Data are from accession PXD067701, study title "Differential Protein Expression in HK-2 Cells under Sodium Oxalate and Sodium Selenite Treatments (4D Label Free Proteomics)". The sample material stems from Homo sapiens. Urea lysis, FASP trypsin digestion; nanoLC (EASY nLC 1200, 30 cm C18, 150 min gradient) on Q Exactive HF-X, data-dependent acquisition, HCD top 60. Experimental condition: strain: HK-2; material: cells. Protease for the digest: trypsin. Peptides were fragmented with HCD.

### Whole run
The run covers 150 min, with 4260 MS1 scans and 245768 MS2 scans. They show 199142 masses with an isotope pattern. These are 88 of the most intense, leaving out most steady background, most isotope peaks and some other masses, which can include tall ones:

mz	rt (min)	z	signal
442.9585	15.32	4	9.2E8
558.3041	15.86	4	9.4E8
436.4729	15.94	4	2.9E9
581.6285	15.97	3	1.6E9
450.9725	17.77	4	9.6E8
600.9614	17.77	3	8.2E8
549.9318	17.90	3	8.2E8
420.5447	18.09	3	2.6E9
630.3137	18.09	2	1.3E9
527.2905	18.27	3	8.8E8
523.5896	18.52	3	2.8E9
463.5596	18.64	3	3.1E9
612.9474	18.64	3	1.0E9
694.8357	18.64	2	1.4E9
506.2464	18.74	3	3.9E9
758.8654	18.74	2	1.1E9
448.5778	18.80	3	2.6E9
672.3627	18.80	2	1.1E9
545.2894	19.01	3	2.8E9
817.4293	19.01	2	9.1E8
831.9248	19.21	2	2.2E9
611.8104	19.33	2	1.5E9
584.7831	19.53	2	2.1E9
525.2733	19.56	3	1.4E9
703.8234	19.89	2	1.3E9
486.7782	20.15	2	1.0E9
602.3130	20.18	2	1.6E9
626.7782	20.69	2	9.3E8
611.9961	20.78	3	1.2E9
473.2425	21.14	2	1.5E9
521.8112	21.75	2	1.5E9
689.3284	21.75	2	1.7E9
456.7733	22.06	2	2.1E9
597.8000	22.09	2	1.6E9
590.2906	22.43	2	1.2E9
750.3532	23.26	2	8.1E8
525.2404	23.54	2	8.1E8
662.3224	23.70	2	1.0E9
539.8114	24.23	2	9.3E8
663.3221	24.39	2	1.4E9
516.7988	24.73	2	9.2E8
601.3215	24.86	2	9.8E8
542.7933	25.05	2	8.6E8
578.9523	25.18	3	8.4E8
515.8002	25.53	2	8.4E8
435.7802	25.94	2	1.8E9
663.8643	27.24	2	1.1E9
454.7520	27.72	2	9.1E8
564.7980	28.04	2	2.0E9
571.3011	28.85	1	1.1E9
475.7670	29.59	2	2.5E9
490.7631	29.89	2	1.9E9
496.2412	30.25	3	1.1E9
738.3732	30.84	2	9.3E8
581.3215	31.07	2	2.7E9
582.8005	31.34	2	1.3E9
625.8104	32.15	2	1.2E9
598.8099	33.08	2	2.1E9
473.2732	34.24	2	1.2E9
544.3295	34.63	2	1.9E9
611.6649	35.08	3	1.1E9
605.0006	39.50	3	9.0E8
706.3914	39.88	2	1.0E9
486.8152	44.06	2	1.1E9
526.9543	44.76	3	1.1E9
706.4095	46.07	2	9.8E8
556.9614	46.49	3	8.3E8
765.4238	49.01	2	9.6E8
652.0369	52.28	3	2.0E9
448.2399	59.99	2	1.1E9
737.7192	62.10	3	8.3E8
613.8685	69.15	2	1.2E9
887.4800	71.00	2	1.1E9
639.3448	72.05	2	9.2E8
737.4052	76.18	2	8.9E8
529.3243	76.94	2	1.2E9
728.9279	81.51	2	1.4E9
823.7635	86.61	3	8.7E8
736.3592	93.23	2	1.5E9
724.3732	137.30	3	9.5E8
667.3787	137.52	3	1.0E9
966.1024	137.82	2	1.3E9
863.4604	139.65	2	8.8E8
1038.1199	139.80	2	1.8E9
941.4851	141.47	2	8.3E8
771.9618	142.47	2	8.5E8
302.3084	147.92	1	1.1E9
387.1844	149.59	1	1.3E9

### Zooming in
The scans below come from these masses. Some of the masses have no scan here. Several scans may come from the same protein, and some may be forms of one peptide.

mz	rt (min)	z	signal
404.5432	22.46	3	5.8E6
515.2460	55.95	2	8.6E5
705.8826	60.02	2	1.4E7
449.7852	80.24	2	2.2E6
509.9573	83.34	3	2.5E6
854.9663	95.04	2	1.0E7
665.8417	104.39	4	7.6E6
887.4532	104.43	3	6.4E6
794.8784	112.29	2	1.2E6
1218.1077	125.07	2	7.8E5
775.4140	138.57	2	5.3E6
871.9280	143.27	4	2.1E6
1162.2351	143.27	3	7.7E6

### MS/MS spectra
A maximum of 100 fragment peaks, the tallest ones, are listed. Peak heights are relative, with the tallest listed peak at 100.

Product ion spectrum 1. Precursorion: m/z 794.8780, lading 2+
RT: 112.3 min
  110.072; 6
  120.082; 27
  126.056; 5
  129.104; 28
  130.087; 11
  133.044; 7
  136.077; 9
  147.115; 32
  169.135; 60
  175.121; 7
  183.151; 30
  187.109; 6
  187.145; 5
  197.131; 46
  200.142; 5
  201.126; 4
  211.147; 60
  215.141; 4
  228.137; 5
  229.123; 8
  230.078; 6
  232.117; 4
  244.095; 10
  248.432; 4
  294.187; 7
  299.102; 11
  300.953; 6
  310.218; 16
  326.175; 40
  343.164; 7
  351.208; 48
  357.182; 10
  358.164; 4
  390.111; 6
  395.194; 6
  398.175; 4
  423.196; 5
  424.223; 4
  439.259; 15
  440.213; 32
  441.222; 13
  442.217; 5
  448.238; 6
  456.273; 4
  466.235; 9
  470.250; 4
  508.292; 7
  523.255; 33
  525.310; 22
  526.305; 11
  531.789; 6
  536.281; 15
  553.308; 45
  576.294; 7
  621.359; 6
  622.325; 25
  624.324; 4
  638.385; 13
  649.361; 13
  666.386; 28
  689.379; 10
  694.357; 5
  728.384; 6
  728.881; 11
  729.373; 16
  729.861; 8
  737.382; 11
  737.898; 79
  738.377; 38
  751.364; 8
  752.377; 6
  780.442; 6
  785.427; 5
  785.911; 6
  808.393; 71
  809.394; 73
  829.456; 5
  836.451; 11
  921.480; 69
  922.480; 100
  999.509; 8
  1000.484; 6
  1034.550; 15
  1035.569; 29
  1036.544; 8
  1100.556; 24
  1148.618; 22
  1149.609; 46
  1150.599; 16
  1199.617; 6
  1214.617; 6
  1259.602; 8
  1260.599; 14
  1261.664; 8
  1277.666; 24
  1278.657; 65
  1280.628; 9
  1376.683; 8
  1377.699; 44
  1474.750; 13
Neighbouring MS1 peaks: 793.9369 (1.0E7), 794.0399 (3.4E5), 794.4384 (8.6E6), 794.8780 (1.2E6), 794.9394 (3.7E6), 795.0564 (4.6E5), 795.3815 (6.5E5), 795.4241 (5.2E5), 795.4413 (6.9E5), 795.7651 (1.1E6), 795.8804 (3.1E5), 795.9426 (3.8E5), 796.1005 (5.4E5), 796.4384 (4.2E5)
Assignments: 175.121: y1 +R | 448.238: y3 +C[Carbamidomethyl]L | 576.294: y4 +Q | 689.379: y5 +L | 836.451: y6 +F | 999.509: y7 +Y | 1100.556: y8 +T | 1199.617: y9 +V | 230.078: b2 +DN | 390.111: b3 +C[Carbamidomethyl] | 120.082: imm. F | 133.044: imm. C(cam) | 136.077: imm. Y
Candidates, best first: {"DNC[Carbamidomethyl]VTYFLQC[Carbamidomethyl]LR": 0.90}

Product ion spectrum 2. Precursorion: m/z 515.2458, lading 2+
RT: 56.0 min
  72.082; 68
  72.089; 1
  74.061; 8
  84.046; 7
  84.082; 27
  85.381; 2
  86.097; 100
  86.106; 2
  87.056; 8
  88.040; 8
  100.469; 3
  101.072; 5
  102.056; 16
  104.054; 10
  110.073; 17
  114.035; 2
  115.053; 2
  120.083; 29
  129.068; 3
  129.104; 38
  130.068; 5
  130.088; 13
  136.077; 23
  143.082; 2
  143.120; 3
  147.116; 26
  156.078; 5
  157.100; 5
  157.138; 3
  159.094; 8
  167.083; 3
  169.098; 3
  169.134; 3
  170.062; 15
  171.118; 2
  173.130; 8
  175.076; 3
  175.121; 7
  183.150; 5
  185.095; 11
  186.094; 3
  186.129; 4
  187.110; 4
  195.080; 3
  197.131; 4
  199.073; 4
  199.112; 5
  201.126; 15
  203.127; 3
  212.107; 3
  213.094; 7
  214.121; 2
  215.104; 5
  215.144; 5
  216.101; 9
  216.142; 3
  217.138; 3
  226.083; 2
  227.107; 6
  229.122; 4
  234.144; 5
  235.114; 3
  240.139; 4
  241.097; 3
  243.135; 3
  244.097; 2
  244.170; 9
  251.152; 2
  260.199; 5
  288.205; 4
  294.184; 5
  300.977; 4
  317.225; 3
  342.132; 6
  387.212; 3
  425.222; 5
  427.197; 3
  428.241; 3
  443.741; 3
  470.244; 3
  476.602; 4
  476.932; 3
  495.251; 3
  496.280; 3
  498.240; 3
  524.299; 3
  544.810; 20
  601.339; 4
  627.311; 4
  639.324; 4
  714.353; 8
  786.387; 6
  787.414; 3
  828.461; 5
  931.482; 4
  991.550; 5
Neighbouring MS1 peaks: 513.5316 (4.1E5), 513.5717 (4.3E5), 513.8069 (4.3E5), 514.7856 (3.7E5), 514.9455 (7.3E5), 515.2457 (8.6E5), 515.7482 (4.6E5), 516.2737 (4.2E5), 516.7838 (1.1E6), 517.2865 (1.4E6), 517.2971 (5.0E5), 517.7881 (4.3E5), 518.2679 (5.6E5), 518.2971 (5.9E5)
Assignments: 147.116: y1 +K | 294.184: y2 +F | 425.222: y3 +M | 524.299: y4 +V | 639.324: y5 +D | 786.387: y6 +F | 244.097: b2 +NE | 129.104: y1-H2O | 130.088: y1-NH3 | 226.083: b2-H2O | 87.056: a1 | 216.101: a2 | 72.082: imm. V | 84.046: imm. E-H2O | 84.082: imm. K-NH3 | 88.040: imm. D | 102.056: imm. E | 104.054: imm. M | 120.083: imm. F
Candidates, best first: {"NEFDVMFK": 0.90}

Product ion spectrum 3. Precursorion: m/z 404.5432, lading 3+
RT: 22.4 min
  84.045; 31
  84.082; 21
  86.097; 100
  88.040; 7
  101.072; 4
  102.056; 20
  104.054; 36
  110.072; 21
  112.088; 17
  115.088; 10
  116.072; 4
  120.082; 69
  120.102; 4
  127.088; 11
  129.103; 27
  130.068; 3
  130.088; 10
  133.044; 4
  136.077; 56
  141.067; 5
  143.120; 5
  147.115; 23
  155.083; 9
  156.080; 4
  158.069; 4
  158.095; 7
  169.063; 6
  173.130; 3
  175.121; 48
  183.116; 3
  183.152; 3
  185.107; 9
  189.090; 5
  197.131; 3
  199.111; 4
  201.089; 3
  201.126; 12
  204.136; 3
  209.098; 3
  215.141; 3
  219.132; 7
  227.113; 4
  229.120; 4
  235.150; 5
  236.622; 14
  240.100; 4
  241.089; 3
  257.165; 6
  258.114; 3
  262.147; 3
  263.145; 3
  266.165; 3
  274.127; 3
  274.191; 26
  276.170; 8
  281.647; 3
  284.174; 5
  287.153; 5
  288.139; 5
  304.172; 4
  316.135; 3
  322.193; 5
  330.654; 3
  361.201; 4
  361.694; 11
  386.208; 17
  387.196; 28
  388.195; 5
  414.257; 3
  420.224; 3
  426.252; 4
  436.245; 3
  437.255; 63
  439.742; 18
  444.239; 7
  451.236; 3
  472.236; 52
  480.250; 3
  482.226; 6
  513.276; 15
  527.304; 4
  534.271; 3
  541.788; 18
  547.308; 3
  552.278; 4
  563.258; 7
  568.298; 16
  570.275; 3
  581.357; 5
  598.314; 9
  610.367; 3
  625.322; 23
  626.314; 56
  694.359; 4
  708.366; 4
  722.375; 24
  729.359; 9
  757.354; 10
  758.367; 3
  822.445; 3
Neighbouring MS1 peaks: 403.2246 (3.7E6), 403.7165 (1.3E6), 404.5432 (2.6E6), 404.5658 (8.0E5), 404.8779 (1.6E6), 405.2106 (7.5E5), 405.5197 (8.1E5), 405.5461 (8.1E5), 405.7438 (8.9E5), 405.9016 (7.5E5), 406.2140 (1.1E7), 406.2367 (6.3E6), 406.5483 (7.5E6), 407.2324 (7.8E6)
Assignments: 175.121: y1 +R | 274.191: y2 +V | 437.255: y3 +Y | 219.132: y3 2+ | 568.298: y4 +M | 625.322: y5 +G | 722.375: y6 +P | 361.694: y6 2+ | 439.742: y7 2+ +R | 513.276: y8 2+ +F | 541.788: y9 2+ +G | 158.095: y1-NH3 | 257.165: y2-NH3 | 169.063: b2-H2O | 316.135: b3-H2O | 472.236: b4-H2O | 236.622: b4-H2O 2+ | 570.275: b5-NH3 | 626.314: b6-H2O | 757.354: b7-H2O | 102.056: a1 | 127.088: int(PG-CO) | 155.083: int(PG) | 263.145: int(YV) | 361.201: int(GFR) | 84.045: imm. E-H2O | 104.054: imm. M | 112.088: imm. R-NH3 | 120.082: imm. F | 136.077: imm. Y
Candidates, best first: {"EGFRPGMYVR": 0.99}

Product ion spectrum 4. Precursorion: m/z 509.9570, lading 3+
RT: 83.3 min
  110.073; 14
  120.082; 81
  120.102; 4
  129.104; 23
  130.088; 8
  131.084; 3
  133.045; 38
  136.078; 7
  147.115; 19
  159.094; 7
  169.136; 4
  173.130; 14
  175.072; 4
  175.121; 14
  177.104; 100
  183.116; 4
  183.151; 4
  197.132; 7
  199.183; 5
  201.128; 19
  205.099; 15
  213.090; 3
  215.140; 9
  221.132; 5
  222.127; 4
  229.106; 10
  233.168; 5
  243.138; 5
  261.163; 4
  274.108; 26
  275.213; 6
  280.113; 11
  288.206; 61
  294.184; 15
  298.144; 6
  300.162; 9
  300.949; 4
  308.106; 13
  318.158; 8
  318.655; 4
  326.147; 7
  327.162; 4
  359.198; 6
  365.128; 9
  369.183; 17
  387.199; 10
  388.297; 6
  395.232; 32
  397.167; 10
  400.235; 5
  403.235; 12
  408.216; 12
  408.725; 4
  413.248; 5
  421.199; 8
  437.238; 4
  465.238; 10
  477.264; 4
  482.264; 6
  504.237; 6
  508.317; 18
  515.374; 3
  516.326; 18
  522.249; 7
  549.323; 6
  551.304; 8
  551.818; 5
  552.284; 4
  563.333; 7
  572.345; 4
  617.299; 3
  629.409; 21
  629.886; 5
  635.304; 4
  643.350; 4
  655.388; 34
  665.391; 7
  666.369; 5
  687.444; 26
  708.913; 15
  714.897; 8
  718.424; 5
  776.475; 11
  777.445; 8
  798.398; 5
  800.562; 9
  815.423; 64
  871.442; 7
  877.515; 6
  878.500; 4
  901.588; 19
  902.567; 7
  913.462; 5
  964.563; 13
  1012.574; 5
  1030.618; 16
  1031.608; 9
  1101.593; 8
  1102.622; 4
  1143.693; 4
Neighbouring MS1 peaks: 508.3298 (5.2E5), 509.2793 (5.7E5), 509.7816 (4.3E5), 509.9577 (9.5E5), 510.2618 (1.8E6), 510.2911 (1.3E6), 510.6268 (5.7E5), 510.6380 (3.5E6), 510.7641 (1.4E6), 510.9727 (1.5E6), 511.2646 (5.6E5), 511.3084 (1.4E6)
Assignments: 175.121: y1 +R | 288.206: y2 +L | 403.235: y3 +D | 516.326: y4 +I | 629.409: y5 +L | 776.475: y6 +F | 877.515: y7 +T | 964.563: y8 +S | 551.304: y9 2+ +H | 666.369: y11 2+ +MV | 714.897: y12 2+ +P | 197.132: b2 +VP | 169.136: a2 | 110.073: imm. H | 120.082: imm. F
Candidates, best first: {"VPMVHSTFLIDLR": 0.99}

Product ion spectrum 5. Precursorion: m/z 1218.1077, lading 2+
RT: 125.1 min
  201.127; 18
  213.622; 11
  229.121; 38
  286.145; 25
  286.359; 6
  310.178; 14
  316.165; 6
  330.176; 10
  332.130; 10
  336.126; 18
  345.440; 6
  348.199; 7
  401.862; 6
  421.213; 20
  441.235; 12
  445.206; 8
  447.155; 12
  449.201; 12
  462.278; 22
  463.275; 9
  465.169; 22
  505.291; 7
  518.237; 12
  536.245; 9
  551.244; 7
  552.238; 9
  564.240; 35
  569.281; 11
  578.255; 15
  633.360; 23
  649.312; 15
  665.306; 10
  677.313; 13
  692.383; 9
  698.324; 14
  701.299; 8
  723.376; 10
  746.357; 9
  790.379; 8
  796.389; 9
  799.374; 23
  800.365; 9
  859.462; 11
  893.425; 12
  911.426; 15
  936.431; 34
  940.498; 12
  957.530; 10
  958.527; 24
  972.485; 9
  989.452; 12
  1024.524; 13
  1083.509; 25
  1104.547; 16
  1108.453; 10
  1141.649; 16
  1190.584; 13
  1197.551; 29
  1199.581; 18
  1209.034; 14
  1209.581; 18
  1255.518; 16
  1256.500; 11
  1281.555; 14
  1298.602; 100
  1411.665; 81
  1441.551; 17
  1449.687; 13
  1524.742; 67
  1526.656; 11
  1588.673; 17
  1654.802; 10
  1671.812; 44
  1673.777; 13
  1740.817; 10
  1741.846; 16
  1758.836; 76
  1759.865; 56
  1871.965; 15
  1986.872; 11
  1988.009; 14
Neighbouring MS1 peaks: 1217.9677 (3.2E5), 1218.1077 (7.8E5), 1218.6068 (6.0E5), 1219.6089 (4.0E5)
Assignments: 310.178: y2 +YK | 569.281: y4 +QM | 698.324: y5 +E | 799.374: y6 +T | 936.431: y7 +H | 1083.509: y8 +F | 1197.551: y9 +N | 1298.602: y10 +T | 1411.665: y11 +I | 1524.742: y12 +L | 1671.812: y13 +F | 1758.836: y14 +S | 1871.965: y15 +I | 229.121: b2 +VE | 286.145: b3 +G | 449.201: b4 +Y | 564.240: b5 +D | 677.313: b6 +I | 911.426: b8 +SF | 1024.524: b9 +L | 1281.555: y10-NH3 | 1654.802: y13-NH3 | 1740.817: y14-H2O | 1741.846: y14-NH3 | 746.357: b7-H2O | 893.425: b8-H2O | 989.452: b17-NH3 2+ | 201.127: a2 | 421.213: a4 | 536.245: a5 | 1209.581: parent-NH3 2+ | 465.169: int(EGYD)
Candidates, best first: {"VEGYDISFLITNFHTEQMYK": 0.90}

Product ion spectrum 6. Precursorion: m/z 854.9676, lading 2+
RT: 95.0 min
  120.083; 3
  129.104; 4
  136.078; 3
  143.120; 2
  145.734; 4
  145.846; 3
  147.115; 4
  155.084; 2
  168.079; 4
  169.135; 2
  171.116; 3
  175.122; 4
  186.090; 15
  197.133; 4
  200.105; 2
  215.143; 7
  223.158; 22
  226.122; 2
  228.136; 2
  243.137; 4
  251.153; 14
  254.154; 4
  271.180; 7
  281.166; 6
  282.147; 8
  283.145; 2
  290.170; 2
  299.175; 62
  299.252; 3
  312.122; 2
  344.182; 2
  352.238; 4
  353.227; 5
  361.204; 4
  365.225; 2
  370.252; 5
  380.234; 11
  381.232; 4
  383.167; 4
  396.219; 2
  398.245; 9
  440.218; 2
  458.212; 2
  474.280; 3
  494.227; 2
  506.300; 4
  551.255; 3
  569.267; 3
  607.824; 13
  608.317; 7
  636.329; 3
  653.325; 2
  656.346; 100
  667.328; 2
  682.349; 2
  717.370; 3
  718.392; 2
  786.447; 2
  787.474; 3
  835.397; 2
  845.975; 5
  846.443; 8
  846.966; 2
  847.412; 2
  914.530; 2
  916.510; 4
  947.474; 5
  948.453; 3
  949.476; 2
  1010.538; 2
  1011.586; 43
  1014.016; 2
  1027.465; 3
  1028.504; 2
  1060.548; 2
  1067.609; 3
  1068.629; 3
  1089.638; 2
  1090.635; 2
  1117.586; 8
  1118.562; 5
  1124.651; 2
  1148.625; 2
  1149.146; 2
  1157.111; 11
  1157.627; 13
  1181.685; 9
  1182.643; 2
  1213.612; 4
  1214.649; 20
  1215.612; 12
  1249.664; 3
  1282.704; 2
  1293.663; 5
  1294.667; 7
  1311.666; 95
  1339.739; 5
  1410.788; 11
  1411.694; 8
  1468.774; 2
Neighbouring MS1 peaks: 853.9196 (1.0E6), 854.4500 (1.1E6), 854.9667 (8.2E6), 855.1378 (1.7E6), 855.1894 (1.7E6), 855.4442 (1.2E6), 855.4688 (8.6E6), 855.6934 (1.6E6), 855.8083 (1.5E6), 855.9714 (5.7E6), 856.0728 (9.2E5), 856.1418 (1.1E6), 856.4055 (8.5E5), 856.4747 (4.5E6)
Assignments: 175.122: y1 +R | 361.204: y2 +W | 474.280: y3 +L | 717.370: y5 +NE | 947.474: y7 +TE | 1060.548: y8 +L | 1117.586: y9 +G | 1214.649: y10 +P | 607.824: y10 2+ | 1311.666: y11 +P | 656.346: y11 2+ | 186.090: b2 +QG | 299.175: b3 +I | 398.245: b4 +V | 344.182: y2-NH3 | 1293.663: y11-H2O | 1294.667: y11-NH3 | 168.079: b2-H2O | 281.166: b3-H2O | 282.147: b3-NH3 | 380.234: b4-H2O | 271.180: a3 | 370.252: a4 | 845.975: parent-H2O 2+ | 846.443: parent-NH3 2+ | 143.120: int(GI-CO) | 155.084: int(PG) | 171.116: int(GI) | 215.143: int(LT) | 243.137: int(EL) | 365.225: int(PPGL)
Candidates, best first: {"QGIVPPGLTENELWR": 0.99}

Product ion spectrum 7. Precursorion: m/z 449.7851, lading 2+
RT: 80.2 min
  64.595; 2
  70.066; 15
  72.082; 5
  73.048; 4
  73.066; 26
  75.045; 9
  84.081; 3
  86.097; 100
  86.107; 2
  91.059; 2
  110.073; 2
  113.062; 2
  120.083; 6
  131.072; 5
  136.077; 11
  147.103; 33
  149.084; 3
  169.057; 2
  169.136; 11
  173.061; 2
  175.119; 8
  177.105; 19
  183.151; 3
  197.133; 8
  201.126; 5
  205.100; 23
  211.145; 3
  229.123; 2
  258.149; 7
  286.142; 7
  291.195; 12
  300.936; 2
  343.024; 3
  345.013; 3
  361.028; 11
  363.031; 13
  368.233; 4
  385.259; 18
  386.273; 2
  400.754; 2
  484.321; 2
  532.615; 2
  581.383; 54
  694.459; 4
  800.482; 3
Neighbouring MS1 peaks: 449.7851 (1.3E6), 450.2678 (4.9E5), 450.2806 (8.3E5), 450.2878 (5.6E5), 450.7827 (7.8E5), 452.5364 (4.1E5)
Assignments: 175.119: y1 +R | 385.259: y3 +PL | 484.321: y4 +V | 581.383: y5 +P | 291.195: y5 2+ | 694.459: y6 +L | 205.100: b2 +GF | 368.233: y3-NH3 | 177.105: a2 | 183.151: int(LP-CO) | 211.145: int(LP) | 70.066: imm. P | 72.082: imm. V | 86.097: imm. L/I | 120.083: imm. F
Candidates, best first: {"GFLPVPLR": 0.98}

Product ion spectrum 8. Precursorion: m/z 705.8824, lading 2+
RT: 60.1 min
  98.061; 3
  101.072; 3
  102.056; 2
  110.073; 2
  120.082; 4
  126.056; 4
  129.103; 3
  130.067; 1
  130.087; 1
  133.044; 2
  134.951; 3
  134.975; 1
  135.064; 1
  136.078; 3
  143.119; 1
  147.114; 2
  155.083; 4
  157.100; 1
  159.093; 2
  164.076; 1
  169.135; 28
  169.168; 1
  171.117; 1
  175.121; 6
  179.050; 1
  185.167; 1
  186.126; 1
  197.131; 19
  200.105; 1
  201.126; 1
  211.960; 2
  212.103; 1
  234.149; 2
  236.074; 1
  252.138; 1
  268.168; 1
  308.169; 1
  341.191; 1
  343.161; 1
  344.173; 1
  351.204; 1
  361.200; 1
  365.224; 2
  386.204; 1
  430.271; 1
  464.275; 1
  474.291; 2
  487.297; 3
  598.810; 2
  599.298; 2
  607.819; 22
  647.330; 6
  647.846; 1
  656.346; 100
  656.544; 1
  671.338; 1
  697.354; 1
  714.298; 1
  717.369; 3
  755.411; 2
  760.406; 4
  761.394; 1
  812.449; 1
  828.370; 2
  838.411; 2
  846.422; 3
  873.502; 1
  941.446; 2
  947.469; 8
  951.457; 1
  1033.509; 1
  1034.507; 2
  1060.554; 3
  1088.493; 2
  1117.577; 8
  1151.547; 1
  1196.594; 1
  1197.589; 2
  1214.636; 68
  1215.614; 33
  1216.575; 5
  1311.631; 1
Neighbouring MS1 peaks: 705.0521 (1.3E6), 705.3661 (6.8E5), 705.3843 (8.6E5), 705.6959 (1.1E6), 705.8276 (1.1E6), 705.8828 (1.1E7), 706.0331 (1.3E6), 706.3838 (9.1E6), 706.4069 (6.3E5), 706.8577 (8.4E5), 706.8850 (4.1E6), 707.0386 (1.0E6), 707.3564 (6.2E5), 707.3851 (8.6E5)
Against scan 6, the neutral mass is about 298.17 Da lighter. Shared peaks include scan 6's y2, y3, y7, y8, y9, y10, y10 2+ and y11 2+.
Assignments: 175.121: y1 +R | 361.200: y2 +W | 474.291: y3 +L | 846.422: y6 +ENE | 947.469: y7 +T | 1060.554: y8 +L | 1117.577: y9 +G | 1214.636: y10 +P | 607.819: y10 2+ | 656.346: y11 2+ +P | 197.131: b2 +VP | 351.204: b4 +PG | 344.173: y2-NH3 | 598.810: y10-H2O 2+ | 169.135: a2 | 155.083: int(PG) | 252.138: int(PPG) | 268.168: int(PGL) | 365.224: int(PPGL) | 102.056: imm. E | 159.093: imm. W
Candidates, best first: {"VPPGLTENELWR": 0.99}

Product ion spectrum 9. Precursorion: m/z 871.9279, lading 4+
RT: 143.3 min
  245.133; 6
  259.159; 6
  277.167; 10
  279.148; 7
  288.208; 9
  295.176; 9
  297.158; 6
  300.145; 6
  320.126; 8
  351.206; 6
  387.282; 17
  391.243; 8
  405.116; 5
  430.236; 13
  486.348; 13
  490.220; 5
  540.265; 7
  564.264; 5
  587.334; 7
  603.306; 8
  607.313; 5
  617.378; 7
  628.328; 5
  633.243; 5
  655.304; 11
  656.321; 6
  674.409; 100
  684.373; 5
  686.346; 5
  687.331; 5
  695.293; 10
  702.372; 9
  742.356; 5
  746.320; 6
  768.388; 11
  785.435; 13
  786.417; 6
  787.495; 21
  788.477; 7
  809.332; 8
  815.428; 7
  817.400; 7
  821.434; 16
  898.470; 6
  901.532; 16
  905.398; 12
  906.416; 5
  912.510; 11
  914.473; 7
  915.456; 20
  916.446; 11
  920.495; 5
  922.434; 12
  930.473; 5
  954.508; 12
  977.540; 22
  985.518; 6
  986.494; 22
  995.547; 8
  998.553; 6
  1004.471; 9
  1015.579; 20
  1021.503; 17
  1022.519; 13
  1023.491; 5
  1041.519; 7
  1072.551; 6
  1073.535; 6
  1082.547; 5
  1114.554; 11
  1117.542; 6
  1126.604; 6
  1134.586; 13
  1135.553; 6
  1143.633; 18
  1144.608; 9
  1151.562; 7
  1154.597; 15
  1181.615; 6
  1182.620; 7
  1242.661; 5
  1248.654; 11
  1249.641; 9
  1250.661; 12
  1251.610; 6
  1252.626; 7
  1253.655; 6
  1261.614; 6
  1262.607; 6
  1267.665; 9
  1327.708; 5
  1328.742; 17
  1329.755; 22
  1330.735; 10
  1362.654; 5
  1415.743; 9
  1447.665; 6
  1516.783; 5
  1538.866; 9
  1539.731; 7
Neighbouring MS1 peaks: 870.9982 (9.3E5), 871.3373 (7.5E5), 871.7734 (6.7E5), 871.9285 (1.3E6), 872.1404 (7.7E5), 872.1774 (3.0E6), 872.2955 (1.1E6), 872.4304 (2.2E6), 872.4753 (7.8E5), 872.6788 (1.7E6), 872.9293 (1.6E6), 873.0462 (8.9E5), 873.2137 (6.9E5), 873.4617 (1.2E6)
Assignments: 288.208: y2 +IR | 486.348: y4 +VV | 617.378: y5 +M | 674.409: y6 +G | 787.495: y7 +I | 901.532: y8 +N | 1015.579: y9 +N | 1143.633: y10 +Q | 1328.742: y12 +GQ | 1415.743: y13 +S | 1516.783: y14 +T | 320.126: b3 +GFD | 695.293: b6 +PFM | 809.332: b7 +N | 922.434: b8 +L | 1021.503: b9 +V | 1134.586: b10 +I | 998.553: y9-NH3 | 1126.604: y10-NH3 | 915.456: y17-H2O 2+ | 905.398: b8-NH3 | 1004.471: b9-NH3 | 1117.542: b10-NH3 | 702.372: int(PFMNLV) | 1329.755: y12 13C
Candidates, best first: {"GFDPFMNLVIDEC[Carbamidomethyl]VEMATSGQQNNIGMVVIR": 0.90}

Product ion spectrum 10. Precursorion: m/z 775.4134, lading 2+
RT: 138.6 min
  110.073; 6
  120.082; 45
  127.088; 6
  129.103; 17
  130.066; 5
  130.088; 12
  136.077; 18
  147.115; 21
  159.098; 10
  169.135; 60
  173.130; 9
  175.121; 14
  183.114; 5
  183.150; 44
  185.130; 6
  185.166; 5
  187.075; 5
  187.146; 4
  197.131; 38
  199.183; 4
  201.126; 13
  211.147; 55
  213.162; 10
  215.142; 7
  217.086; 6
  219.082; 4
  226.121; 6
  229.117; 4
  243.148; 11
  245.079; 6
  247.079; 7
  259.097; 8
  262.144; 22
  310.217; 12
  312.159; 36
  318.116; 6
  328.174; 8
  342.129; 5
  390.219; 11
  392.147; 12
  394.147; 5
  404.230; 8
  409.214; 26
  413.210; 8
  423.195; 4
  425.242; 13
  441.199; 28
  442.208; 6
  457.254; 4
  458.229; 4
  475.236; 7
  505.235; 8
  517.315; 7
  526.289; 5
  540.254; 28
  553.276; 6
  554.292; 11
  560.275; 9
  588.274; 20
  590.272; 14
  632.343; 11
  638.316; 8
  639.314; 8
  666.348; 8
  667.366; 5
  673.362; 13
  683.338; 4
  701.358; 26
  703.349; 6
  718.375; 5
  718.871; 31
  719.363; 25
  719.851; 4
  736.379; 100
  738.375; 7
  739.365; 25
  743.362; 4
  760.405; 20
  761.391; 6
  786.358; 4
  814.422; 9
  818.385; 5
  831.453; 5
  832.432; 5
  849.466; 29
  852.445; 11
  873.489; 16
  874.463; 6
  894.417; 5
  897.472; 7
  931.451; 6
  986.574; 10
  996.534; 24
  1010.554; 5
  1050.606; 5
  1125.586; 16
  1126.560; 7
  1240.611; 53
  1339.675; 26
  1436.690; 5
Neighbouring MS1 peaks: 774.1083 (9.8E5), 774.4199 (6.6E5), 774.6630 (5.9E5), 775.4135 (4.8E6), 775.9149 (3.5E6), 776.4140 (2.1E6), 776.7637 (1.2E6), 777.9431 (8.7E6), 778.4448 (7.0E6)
Assignments: 147.115: y1 +K | 262.144: y2 +D | 409.214: y3 +F | 540.254: y4 +M | 736.379: y6 +PV | 849.466: y7 +L | 996.534: y8 +F | 1125.586: y9 +E | 1240.611: y10 +D | 1339.675: y11 +V | 718.871: y12 2+ +P | 211.147: b2 +LP | 310.217: b3 +V | 425.242: b4 +D | 554.292: b5 +E | 701.358: b6 +F | 1010.554: b9 +LPV | 129.103: y1-H2O | 130.088: y1-NH3 | 718.375: y6-H2O | 719.363: y6-NH3 | 831.453: y7-H2O | 832.432: y7-NH3 | 683.338: b6-H2O | 183.150: a2 | 673.362: a6 | 169.135: int(PV-CO) | 197.131: int(PV) | 217.086: int(DE-CO) | 245.079: int(DE) | 312.159: int(PVD) | 328.174: int(PVM) | 394.147: int(MFD) | 505.235: int(DEFL) | 588.274: int(PVDEF) | 590.272: int(PVMFD) | 120.082: imm. F
Candidates, best first: {"LPVDEFLPVMFDK": 0.99}

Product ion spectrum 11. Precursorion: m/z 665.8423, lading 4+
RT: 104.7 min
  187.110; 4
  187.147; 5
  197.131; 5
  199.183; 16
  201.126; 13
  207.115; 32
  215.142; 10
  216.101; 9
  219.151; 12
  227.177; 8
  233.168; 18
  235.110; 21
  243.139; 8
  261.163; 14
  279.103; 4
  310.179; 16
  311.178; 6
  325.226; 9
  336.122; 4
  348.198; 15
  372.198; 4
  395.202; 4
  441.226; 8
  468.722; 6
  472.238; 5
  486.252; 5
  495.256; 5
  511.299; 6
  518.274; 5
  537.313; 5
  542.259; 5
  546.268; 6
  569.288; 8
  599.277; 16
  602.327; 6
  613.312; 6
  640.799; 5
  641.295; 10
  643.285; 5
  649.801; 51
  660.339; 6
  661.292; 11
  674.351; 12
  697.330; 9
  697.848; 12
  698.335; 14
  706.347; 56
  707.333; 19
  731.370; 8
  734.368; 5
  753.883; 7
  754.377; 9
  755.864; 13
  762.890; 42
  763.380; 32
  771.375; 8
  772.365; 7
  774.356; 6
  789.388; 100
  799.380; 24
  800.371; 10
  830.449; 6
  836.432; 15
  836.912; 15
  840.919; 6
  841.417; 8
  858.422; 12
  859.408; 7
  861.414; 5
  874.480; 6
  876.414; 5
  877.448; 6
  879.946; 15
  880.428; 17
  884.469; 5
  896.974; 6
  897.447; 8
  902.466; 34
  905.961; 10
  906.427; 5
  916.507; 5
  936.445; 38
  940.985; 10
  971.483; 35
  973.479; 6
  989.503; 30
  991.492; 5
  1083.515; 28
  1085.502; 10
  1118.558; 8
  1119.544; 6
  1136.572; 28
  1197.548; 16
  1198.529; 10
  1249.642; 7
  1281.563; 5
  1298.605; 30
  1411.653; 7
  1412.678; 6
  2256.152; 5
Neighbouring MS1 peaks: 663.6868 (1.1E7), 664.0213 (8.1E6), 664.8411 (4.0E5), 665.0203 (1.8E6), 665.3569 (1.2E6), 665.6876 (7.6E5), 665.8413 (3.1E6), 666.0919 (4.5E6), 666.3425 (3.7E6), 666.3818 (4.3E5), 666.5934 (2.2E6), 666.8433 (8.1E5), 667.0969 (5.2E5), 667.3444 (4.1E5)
Relative to scan 5, this peptide measures about 225.14 Da heavier. Recurring here: scan 5's y2, y4, y5, y6, y7, y8, y9 and y10. Shifted by that mass: scan 5's b4 to 674.351 (b6 here), b5 to 789.388 (b7 here), b6 to 902.466 (b8 here), b8 to 1136.572 (b10 here), b9 to 1249.642 (b11 here).
Assignments: 310.179: y2 +YK | 441.226: y3 +M | 569.288: y4 +Q | 698.335: y5 +E | 799.380: y6 +T | 936.445: y7 +H | 468.722: y7 2+ | 1083.515: y8 +F | 542.259: y8 2+ | 1197.548: y9 +N | 599.277: y9 2+ | 1298.605: y10 +T | 649.801: y10 2+ | 706.347: y11 2+ +I | 762.890: y12 2+ +L | 836.432: y13 2+ +F | 879.946: y14 2+ +S | 325.226: b3 +KPV | 511.299: b5 +EG | 674.351: b6 +Y | 789.388: b7 +D | 395.202: b7 2+ | 902.466: b8 +I | 989.503: b9 +S | 495.256: b9 2+ | 1136.572: b10 +F | 1249.642: b11 +L | 1281.563: y10-NH3 | 640.799: y10-H2O 2+ | 641.295: y10-NH3 2+ | 697.330: y11-H2O 2+ | 753.883: y12-H2O 2+ | 754.377: y12-NH3 2+ | 771.375: b7-H2O | 772.365: b7-NH3 | 884.469: b8-H2O | 971.483: b9-H2O | 486.252: b9-H2O 2+ | 1118.558: b10-H2O | 1119.544: b10-NH3 | 973.479: b17-NH3 2+ | 874.480: a8 | 187.147: int(IT-CO) | 197.131: int(PV) | 199.183: int(LI-CO) | 201.126: int(IS) | 207.115: int(SF-CO) | 215.142: int(IT) | 216.101: int(TN) | 227.177: int(LI) | 233.168: int(FL-CO) | 235.110: int(SF) | 261.163: int(FL) | 279.103: int(YD) | 336.122: int(GYD) | 348.198: int(ISF) | 661.292: int(PVEGYD)
Candidates, best first: {"KPVEGYDISFLITNFHTEQMYK": 0.99}

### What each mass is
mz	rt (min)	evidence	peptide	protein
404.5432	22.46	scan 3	EGFRPGMYVR	BMS1
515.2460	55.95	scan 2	NEFDVMFK	CGAS
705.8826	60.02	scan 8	VPPGLTENELWR	SFXN1
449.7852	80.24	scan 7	GFLPVPLR	COLGALT1
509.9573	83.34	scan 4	VPMVHSTFLIDLR	COLGALT1 (or a close relative)
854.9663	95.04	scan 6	QGIVPPGLTENELWR	SFXN1
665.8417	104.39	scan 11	KPVEGYDISFLITNFHTEQMYK	ARPC4
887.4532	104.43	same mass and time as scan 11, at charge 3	KPVEGYDISFLITNFHTEQMYK	ARPC4
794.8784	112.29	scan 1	DNC[Carbamidomethyl]VTYFLQC[Carbamidomethyl]LR	CGAS
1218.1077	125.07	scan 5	VEGYDISFLITNFHTEQMYK	ARPC4
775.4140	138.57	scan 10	LPVDEFLPVMFDK	COLGALT1
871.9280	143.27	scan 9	GFDPFMNLVIDEC[Carbamidomethyl]VEMATSGQQNNIGMVVIR	SNRPG
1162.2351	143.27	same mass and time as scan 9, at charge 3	GFDPFMNLVIDEC[Carbamidomethyl]VEMATSGQQNNIGMVVIR	SNRPG

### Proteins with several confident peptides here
- Scans 1 and 2: 2 peptides of Cyclic GMP-AMP synthase (CGAS, Q8N884). These scans cover residues 224-231 and 465-476 of its 522 residues.
- Scans 4, 7 and 10: 3 peptides of Procollagen galactosyltransferase 1 (COLGALT1, Q8NBJ5). These scans cover residues 231-243, 289-296 and 519-531 of its 622 residues. 1 of the peptides could also come from a close relative.
- Scans 5 and 11: 2 peptides of Actin-related protein 2/3 complex subunit 4 (ARPC4, P59998). These scans cover residues 107-128 of its 168 residues.
- Scans 6 and 8: 2 peptides of Sideroflexin-1 (SFXN1, Q9H9B4). These scans cover residues 56-70 of its 322 residues.